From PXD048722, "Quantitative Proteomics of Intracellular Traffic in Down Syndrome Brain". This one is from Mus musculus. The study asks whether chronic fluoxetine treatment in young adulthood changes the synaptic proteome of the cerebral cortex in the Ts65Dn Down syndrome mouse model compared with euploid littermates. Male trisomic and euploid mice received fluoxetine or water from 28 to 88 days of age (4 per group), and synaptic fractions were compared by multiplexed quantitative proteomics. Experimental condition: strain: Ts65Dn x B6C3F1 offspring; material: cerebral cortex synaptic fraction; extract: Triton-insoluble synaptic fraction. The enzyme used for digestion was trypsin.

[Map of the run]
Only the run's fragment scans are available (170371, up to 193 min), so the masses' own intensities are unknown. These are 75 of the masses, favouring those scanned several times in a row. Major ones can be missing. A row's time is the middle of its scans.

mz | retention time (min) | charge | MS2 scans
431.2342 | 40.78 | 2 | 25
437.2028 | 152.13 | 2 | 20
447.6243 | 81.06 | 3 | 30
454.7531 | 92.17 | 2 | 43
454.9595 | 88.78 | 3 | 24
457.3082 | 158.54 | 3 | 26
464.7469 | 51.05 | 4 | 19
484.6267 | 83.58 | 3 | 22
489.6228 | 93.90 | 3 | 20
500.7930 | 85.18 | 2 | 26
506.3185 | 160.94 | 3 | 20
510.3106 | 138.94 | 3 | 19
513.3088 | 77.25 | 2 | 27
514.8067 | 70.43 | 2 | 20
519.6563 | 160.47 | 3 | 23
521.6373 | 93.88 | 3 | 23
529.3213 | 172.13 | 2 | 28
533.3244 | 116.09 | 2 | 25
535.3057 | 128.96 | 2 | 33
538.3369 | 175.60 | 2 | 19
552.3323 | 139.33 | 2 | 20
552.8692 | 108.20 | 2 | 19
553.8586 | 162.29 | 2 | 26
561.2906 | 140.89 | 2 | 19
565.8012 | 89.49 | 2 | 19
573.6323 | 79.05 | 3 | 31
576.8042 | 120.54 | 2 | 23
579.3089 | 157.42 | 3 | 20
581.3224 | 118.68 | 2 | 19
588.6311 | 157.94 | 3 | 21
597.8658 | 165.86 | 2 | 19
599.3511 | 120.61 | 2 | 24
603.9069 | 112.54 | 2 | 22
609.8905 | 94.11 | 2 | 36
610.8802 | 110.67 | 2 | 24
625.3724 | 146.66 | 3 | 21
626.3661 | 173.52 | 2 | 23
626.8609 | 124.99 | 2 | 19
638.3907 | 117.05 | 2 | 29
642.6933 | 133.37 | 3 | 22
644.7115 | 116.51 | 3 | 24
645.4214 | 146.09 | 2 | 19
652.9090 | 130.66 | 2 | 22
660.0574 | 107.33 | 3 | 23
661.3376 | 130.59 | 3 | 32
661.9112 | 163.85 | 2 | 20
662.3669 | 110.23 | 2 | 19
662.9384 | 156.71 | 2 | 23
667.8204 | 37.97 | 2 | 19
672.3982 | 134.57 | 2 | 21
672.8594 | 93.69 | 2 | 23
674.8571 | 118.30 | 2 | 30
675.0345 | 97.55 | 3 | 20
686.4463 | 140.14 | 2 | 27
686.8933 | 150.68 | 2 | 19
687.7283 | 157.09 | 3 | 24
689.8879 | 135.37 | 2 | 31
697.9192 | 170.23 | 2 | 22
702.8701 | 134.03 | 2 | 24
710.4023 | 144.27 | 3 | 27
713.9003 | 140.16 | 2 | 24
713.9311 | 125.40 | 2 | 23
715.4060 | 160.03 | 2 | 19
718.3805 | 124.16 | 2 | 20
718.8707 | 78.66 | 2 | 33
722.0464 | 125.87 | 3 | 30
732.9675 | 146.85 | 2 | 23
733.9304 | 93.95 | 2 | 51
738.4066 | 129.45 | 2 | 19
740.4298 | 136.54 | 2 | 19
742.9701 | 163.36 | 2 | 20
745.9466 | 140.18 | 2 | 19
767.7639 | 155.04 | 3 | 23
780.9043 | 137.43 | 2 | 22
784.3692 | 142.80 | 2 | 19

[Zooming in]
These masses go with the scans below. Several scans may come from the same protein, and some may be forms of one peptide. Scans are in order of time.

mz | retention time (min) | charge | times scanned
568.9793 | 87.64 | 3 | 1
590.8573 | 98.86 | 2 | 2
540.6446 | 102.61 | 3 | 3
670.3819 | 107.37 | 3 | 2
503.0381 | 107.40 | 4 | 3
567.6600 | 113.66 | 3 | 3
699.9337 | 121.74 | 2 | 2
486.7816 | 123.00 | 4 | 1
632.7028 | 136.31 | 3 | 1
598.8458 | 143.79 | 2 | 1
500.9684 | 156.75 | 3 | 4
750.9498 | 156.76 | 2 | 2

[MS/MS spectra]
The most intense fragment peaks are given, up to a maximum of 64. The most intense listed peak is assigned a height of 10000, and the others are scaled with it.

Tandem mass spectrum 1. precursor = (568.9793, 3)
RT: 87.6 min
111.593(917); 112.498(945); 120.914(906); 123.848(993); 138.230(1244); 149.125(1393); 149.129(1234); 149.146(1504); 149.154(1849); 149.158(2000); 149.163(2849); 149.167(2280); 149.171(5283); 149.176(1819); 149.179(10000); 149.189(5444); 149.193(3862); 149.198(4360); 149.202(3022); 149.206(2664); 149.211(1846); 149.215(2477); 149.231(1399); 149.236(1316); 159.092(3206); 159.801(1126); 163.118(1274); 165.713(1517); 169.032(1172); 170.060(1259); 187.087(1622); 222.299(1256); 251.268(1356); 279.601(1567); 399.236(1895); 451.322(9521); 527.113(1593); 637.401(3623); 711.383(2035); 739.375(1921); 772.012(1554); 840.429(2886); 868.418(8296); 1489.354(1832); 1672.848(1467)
Ion assignments: 159.092: imm. W, 399.236: b3, 451.322: y1, 637.401: y2, 711.383: a6, 739.375: b6, 840.429: a7, 868.418: b7
Match: ELRPNEEVTWK[+304.2071]
ID confidence: 0.99
Other candidates: none close
Protein: NADH dehydrogenase [ubiquinone] 1 beta subcomplex subunit 1 (Ndufb1, P0DN34)

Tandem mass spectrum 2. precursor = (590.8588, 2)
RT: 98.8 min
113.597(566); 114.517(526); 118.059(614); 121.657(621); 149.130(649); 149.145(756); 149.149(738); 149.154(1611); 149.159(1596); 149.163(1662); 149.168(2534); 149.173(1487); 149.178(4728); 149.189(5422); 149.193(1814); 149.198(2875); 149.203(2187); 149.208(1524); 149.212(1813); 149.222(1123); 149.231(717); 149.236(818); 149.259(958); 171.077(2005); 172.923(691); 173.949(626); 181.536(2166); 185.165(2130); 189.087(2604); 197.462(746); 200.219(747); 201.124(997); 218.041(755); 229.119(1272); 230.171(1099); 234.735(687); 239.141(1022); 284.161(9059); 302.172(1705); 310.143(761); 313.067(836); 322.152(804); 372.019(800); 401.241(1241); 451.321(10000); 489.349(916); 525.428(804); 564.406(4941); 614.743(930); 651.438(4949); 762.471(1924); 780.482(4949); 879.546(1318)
Ion assignments: 171.077: b2-H2O, 189.087: b2, 201.124: internal SL, 229.119: internal VE, 284.161: b3-H2O, 302.172: b3, 401.241: b4, 451.321: y1, 564.406: y2, 651.438: y3, 762.471: y4-H2O, 780.482: y4, 879.546: y5
Match: STLVESLK[+304.2071]
ID confidence: 0.99
Other candidates: none close
Protein: Death-associated protein kinase 1 (Dapk1, Q80YE7)

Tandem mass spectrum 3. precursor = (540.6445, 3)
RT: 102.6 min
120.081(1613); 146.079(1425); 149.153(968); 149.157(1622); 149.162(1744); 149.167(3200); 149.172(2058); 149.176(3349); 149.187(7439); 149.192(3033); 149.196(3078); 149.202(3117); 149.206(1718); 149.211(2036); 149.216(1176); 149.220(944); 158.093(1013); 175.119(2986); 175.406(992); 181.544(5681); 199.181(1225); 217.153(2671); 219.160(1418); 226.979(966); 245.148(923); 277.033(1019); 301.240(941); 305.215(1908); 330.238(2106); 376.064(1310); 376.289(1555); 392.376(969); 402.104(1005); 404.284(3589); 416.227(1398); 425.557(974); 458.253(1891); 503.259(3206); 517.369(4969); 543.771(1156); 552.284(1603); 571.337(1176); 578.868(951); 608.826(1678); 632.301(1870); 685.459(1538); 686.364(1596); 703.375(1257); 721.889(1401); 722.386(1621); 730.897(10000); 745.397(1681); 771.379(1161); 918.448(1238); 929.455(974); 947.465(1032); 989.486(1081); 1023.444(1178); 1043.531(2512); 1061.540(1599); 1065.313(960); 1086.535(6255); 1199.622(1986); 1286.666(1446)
Ion assignments: 120.081: imm. F, 158.093: y1-NH3, 175.119: y1, 305.215: intact tag, 376.289: a1, 404.284: b1, 416.227: y4, 503.259: y5, 517.369: b2, 543.771: y10-NH3^2+, 552.284: y10^2+, 608.826: y11^2+, 632.301: y6, 685.459: b4, 771.379: y7-NH3, 918.448: y8-NH3, 989.486: y9-NH3, 1086.535: y10-NH3, 1199.622: y11-NH3
Match: [+304.2071]-VLPAFRESPSGR
ID confidence: 0.99
Other candidates: none close
Protein: Signal-induced proliferation-associated 1-like protein 1 (Sipa1l1, Q8C0T5)

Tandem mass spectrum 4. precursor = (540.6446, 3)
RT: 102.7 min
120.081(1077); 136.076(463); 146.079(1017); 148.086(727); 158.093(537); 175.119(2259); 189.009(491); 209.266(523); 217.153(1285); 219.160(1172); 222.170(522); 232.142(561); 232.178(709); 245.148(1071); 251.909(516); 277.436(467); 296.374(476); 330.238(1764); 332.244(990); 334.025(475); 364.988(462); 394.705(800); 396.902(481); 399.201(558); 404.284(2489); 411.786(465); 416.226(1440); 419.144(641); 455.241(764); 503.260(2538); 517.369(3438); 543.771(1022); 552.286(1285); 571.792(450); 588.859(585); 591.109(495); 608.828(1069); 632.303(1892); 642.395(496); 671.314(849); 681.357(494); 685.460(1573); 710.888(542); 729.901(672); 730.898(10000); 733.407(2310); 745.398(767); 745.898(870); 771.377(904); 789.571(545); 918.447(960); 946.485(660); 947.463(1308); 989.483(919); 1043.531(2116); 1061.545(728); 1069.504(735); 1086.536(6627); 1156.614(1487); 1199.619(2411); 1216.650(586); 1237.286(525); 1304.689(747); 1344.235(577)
The same precursor as scan 3 and at about the same time. The peaks in common include that scan's b2, b4, y1, y4, y5, y6, y10^2+ and y11^2+.
Ion assignments: 120.081: imm. F, 158.093: y1-NH3, 175.119: y1, 232.142: y2, 394.705: y7^2+, 399.201: y4-NH3, 404.284: b1, 416.226: y4, 503.260: y5, 517.369: b2, 543.771: y10-NH3^2+, 552.286: y10^2+, 608.828: y11^2+, 632.303: y6, 685.460: b4, 771.377: y7-NH3, 918.447: y8-NH3, 989.483: y9-NH3, 1086.536: y10-NH3, 1199.619: y11-NH3, 1216.650: y11
Match: [+304.2071]-VLPAFRESPSGR
ID confidence: 0.99
Other candidates: none close
Protein: Signal-induced proliferation-associated 1-like protein 1 (Sipa1l1, Q8C0T5)

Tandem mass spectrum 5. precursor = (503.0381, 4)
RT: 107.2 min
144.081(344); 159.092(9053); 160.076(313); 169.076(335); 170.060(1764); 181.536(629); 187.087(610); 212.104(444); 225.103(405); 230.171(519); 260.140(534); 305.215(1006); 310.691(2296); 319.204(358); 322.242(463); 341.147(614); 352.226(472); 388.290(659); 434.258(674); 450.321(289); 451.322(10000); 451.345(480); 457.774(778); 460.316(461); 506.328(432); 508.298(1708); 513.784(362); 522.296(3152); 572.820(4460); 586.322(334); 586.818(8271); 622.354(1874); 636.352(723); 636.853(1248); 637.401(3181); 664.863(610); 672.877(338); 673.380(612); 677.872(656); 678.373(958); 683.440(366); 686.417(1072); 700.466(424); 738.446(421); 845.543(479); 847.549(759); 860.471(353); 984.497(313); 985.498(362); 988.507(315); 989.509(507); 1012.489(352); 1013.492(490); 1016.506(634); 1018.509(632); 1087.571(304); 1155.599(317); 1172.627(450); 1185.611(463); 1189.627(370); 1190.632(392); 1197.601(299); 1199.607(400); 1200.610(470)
Relative to scan 1, this peptide measures about 304.21 Da heavier. The peaks in common include that scan's y1 and y2. Shifted by that mass: that scan's b7 to 1172.627.
Ion assignments: 159.092: imm. W, 212.104: internal PN, 305.215: intact tag, 310.691: y2-NH3^2+, 319.204: y2^2+, 341.147: internal PNE, 352.226: b3^2+, 434.258: b1, 451.322: y1, 457.774: b5^2+, 513.784: b6-NH3^2+, 522.296: b6^2+, 586.818: b7^2+, 636.352: b8^2+, 637.401: y2, 677.872: b9-H2O^2+, 678.373: b9-H2O^2+ M+1, 686.417: b3-NH3, 738.446: y3, 1155.599: b7-NH3, 1172.627: b7
Match: [+304.2071]-ELRPNEEVTWK[+304.2071]
ID confidence: 0.99
Other candidates: none close
Protein: NADH dehydrogenase [ubiquinone] 1 beta subcomplex subunit 1 (Ndufb1, P0DN34)

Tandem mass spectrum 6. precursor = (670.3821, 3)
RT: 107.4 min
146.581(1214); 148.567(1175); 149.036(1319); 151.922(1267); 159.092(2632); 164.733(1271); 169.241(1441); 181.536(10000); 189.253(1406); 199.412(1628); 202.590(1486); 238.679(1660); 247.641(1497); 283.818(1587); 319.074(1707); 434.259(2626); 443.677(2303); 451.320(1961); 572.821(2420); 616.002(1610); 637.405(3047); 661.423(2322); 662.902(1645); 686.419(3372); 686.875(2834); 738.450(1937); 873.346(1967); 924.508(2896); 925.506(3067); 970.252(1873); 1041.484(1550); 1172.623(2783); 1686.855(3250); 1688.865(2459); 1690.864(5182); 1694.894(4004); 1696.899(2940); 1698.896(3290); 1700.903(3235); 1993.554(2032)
Same neutral mass as scan 5, in a different charge state and at about the same time. Recurring here: that scan's b1, b7, y1, y2 and y3.
Ion assignments: 159.092: imm. W, 434.259: b1, 451.320: y1, 637.405: y2, 686.419: b3-NH3, 686.875: b9^2+, 738.450: y3, 1172.623: b7
Match: [+304.2071]-ELRPNEEVTWK[+304.2071]
ID confidence: 0.99
Other candidates: none close
Protein: NADH dehydrogenase [ubiquinone] 1 beta subcomplex subunit 1 (Ndufb1, P0DN34)

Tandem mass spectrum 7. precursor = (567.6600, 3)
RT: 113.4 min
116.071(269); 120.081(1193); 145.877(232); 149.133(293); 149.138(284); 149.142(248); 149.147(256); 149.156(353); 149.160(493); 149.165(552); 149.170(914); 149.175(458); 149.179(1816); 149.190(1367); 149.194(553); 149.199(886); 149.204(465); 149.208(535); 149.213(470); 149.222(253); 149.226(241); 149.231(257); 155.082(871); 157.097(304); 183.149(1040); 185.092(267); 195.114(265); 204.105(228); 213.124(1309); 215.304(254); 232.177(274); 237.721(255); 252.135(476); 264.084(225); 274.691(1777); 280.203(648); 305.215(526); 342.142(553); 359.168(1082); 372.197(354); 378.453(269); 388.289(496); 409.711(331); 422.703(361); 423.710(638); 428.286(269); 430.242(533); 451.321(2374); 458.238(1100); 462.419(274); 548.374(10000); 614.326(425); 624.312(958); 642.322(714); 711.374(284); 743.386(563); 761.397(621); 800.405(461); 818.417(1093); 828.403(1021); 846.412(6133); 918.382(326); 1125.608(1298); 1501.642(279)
Ion assignments: 120.081: imm. F, 155.082: internal GP, 157.097: internal PS-CO, 185.092: internal PS, 195.114: internal PP, 252.135: internal GPP, 274.691: y2^2+, 305.215: intact tag, 342.142: b3-NH3, 359.168: b3, 423.710: b8^2+, 428.286: y5^2+, 430.242: a4, 451.321: y1, 458.238: b4, 548.374: y2, 614.326: a6, 624.312: b6-H2O, 642.322: b6, 818.417: a8, 828.403: b8-H2O, 846.412: b8
Match: SRDVPSFGPPIPK[+304.2071]
ID confidence: 0.99
Other candidates: none close
Protein: Signal-induced proliferation-associated 1-like protein 1 (Sipa1l1, Q8C0T5)

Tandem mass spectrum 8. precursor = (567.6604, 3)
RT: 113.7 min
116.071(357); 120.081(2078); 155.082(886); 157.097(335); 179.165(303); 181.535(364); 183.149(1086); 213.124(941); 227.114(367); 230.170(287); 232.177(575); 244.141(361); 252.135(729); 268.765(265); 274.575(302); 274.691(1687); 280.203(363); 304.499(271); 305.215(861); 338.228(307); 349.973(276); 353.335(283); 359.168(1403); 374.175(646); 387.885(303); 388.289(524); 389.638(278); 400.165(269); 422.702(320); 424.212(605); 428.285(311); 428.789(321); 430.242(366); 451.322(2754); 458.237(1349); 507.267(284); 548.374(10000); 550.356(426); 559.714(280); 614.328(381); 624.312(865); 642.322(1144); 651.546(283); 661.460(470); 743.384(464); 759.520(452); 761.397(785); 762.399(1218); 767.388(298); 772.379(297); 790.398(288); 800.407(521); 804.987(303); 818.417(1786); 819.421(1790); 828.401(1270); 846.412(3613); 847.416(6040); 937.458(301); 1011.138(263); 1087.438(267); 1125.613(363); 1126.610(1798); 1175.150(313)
Same precursor as scan 7 and at about the same time. The peaks in common include scan 7's b3, b4, b6, b8, y1, y2, y2^2+ and y5^2+.
Ion assignments: 120.081: imm. F, 155.082: internal GP, 227.114: b2-NH3, 244.141: b2, 252.135: internal GPP, 274.691: y2^2+, 305.215: intact tag, 359.168: b3, 428.285: y5^2+, 428.789: y5^2+ M+1, 430.242: a4, 451.322: y1, 458.237: b4, 548.374: y2, 614.328: a6, 624.312: b6-H2O, 642.322: b6, 661.460: y3, 818.417: a8, 819.421: a8 M+1, 828.401: b8-H2O, 846.412: b8
Match: SRDVPSFGPPIPK[+304.2071]
ID confidence: 0.99
Other candidates: none close
Protein: Signal-induced proliferation-associated 1-like protein 1 (Sipa1l1, Q8C0T5)

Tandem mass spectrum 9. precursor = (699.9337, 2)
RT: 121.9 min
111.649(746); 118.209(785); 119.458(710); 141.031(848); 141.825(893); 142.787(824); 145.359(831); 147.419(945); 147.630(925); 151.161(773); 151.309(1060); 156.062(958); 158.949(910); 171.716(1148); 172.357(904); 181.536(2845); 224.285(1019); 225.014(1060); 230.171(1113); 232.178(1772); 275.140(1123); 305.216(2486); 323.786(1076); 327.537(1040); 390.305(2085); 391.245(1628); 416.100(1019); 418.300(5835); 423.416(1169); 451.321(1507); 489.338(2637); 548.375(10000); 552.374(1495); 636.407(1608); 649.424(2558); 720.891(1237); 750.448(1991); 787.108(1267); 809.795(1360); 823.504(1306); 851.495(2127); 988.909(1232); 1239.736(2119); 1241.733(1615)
Ion assignments: 305.216: intact tag, 390.305: a1, 418.300: b1, 451.321: y1, 489.338: b2, 548.375: y2, 636.407: b3, 649.424: y3, 750.448: b4, 823.504: a5, 851.495: b5
Match: [+304.2071]-LAFNTPK[+304.2071]
ID confidence: 0.99
Other candidates: none close
Protein: Signal-induced proliferation-associated 1-like protein 1 (Sipa1l1, Q8C0T5)

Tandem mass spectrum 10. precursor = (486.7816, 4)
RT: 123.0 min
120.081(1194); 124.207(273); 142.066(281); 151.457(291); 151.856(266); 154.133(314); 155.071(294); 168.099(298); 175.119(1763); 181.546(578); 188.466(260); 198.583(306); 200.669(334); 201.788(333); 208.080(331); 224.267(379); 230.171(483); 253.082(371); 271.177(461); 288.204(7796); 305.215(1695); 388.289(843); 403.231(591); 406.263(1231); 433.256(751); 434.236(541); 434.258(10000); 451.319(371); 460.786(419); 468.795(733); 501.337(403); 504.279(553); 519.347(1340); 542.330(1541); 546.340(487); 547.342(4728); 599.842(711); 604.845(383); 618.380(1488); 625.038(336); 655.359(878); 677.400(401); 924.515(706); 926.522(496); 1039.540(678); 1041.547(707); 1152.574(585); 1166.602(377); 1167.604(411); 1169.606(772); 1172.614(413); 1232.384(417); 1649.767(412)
Ion assignments: 120.081: imm. F, 175.119: y1, 271.177: y2-NH3, 288.204: y2, 305.215: intact tag, 403.231: y3, 406.263: a1, 434.258: b1, 468.795: y5^2+, 504.279: y4, 519.347: a2, 542.330: y6^2+, 547.342: b2, 599.842: y7^2+, 618.380: b3, 655.359: y8-NH3^2+
Match: [+304.2071]-EIAQDFK[+304.2071]TDLR
ID confidence: 0.99
Other candidates: none close
Protein: Histone H3.3 (H3-3a, P84244) (or a close relative)

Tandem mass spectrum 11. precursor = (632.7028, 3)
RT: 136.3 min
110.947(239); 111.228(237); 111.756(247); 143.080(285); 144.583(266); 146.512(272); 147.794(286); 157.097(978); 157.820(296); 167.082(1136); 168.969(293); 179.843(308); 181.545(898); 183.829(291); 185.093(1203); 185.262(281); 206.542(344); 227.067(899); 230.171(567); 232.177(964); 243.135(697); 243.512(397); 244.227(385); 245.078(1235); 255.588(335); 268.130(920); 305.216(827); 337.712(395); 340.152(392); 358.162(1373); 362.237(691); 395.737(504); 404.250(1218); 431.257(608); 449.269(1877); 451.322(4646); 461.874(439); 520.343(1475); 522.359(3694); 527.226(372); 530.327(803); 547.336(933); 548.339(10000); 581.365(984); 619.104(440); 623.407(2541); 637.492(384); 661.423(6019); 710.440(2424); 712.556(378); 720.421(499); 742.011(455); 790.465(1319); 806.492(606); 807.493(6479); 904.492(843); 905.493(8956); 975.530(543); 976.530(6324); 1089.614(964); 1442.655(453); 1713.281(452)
Ion assignments: 157.097: internal PS-CO, 167.082: internal PS-H2O, 185.093: internal PS, 227.067: internal ED-H2O, 243.135: internal LE, 245.078: internal ED, 305.216: intact tag, 340.152: internal LED-H2O, 358.162: internal LED, 362.237: b1, 395.737: y5-NH3^2+, 404.250: y5^2+, 431.257: b2-H2O, 449.269: b2, 451.322: y1, 520.343: a3, 522.359: y2, 530.327: b3-H2O, 548.339: b3, 623.407: y3, 661.423: b4, 710.440: y4, 790.465: b5, 807.493: y5, 905.493: b6, 976.530: b7, 1089.614: b8
Match: [+304.2071]-GSVLEDAIPSTAK[+304.2071]
ID confidence: 0.99
Other candidates: none close
Protein: Signal-induced proliferation-associated 1-like protein 1 (Sipa1l1, Q8C0T5)

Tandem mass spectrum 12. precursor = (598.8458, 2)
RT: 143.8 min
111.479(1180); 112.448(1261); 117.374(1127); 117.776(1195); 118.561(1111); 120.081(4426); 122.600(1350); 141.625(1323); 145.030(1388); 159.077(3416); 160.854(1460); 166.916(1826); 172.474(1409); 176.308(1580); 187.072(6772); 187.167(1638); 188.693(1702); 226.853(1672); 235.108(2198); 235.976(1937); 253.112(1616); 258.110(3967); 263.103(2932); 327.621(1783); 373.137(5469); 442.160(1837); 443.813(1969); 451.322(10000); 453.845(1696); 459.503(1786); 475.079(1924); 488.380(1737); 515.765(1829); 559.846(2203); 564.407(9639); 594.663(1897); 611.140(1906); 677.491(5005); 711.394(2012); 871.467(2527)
Ion assignments: 120.081: imm. F, 159.077: a2, 187.072: b2, 235.108: internal DF-CO, 258.110: b3, 263.103: internal DF, 373.137: b4, 451.322: y1, 564.407: y2, 677.491: y3
Match: DAADFLLK[+304.2071]
ID confidence: 0.99
Other candidates: none close
Protein: Death-associated protein kinase 1 (Dapk1, Q80YE7)

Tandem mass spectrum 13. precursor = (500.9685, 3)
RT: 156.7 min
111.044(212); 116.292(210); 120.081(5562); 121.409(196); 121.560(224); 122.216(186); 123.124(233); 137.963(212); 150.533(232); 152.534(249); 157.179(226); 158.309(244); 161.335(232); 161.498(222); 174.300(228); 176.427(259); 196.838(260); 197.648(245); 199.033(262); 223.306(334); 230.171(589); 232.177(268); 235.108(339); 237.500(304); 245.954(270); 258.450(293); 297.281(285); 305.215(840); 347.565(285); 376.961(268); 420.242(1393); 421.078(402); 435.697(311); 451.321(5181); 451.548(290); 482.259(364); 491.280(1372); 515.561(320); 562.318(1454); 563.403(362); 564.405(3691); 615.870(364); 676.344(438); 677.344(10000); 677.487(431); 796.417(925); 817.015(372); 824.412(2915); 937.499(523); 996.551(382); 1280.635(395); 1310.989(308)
Against scan 12, this peptide measures about 304.21 Da heavier. The peaks in common include scan 12's y1, y2 and y3. Moved by the same mass: that scan's b2 to 491.280, b3 to 562.318, b4 to 677.344.
Ion assignments: 120.081: imm. F, 305.215: intact tag, 420.242: b1, 451.321: y1, 491.280: b2, 562.318: b3, 564.405: y2, 677.344: b4, 677.487: y3, 796.417: a5, 824.412: b5, 937.499: b6
Match: [+304.2071]-DAADFLLK[+304.2071]
ID confidence: 0.99
Other candidates: none close
Protein: Death-associated protein kinase 1 (Dapk1, Q80YE7)

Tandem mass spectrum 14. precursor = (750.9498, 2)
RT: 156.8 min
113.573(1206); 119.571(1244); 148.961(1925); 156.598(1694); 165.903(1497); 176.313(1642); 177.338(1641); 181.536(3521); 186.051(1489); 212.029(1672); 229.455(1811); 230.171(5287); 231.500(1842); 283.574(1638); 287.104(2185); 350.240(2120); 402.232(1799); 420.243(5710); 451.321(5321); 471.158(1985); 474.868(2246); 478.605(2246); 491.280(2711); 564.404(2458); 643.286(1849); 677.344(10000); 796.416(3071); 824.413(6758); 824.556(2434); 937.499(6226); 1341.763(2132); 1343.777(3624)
Same neutral mass as scan 13, in a different charge state and at about the same time. Shared peaks include scan 13's b1, b2, b4, b5, b6, y1 and y2.
Ion assignments: 420.243: b1, 451.321: y1, 491.280: b2, 564.404: y2, 677.344: b4, 796.416: a5, 824.413: b5, 824.556: y4, 937.499: b6
Match: [+304.2071]-DAADFLLK[+304.2071]
ID confidence: 0.99
Other candidates: none close
Protein: Death-associated protein kinase 1 (Dapk1, Q80YE7)

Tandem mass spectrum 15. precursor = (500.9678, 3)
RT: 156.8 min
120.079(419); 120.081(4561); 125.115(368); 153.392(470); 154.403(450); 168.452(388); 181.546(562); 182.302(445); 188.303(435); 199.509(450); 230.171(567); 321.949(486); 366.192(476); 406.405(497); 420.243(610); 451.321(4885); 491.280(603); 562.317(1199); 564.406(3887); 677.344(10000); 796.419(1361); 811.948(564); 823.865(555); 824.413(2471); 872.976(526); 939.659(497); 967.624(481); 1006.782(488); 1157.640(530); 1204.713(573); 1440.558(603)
The same precursor as scan 13 and at about the same time. Recurring here: scan 13's b1, b2, b3, b4, b5, y1 and y2.
Ion assignments: 120.081: imm. F, 420.243: b1, 451.321: y1, 491.280: b2, 562.317: b3, 564.406: y2, 677.344: b4, 796.419: a5, 824.413: b5
Match: [+304.2071]-DAADFLLK[+304.2071]
ID confidence: 0.99
Other candidates: none close
Protein: Death-associated protein kinase 1 (Dapk1, Q80YE7)

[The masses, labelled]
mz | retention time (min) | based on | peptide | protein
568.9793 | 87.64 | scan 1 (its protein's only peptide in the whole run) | ELRPNEEVTWK[+304.2071] | Ndufb1 (rests on one peptide)
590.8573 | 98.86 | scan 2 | STLVESLK[+304.2071] | Dapk1
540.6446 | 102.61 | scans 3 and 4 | [+304.2071]-VLPAFRESPSGR | Sipa1l1
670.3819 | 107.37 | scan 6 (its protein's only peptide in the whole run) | [+304.2071]-ELRPNEEVTWK[+304.2071] | Ndufb1 (rests on one peptide)
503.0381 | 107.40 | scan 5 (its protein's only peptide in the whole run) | [+304.2071]-ELRPNEEVTWK[+304.2071] | Ndufb1 (rests on one peptide)
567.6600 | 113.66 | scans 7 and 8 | SRDVPSFGPPIPK[+304.2071] | Sipa1l1
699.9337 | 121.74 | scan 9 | [+304.2071]-LAFNTPK[+304.2071] | Sipa1l1
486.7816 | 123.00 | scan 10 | [+304.2071]-EIAQDFK[+304.2071]TDLR | H3-3a (or a close relative)
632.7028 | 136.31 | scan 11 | [+304.2071]-GSVLEDAIPSTAK[+304.2071] | Sipa1l1
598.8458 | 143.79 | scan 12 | DAADFLLK[+304.2071] | Dapk1
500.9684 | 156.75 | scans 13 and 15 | [+304.2071]-DAADFLLK[+304.2071] | Dapk1
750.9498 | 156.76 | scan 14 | [+304.2071]-DAADFLLK[+304.2071] | Dapk1

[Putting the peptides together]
- Scans 2, 12, 13, 14 and 15: 2 peptides of Death-associated protein kinase 1 (Dapk1, Q80YE7). These scans cover residues 701-708 and 1387-1394 of its 1442 residues.
- Scans 3, 4, 7, 8, 9 and 11: 4 peptides of Signal-induced proliferation-associated 1-like protein 1 (Sipa1l1, Q8C0T5). These scans cover residues 549-561, 588-594, 758-770 and 1227-1238 of its 1782 residues.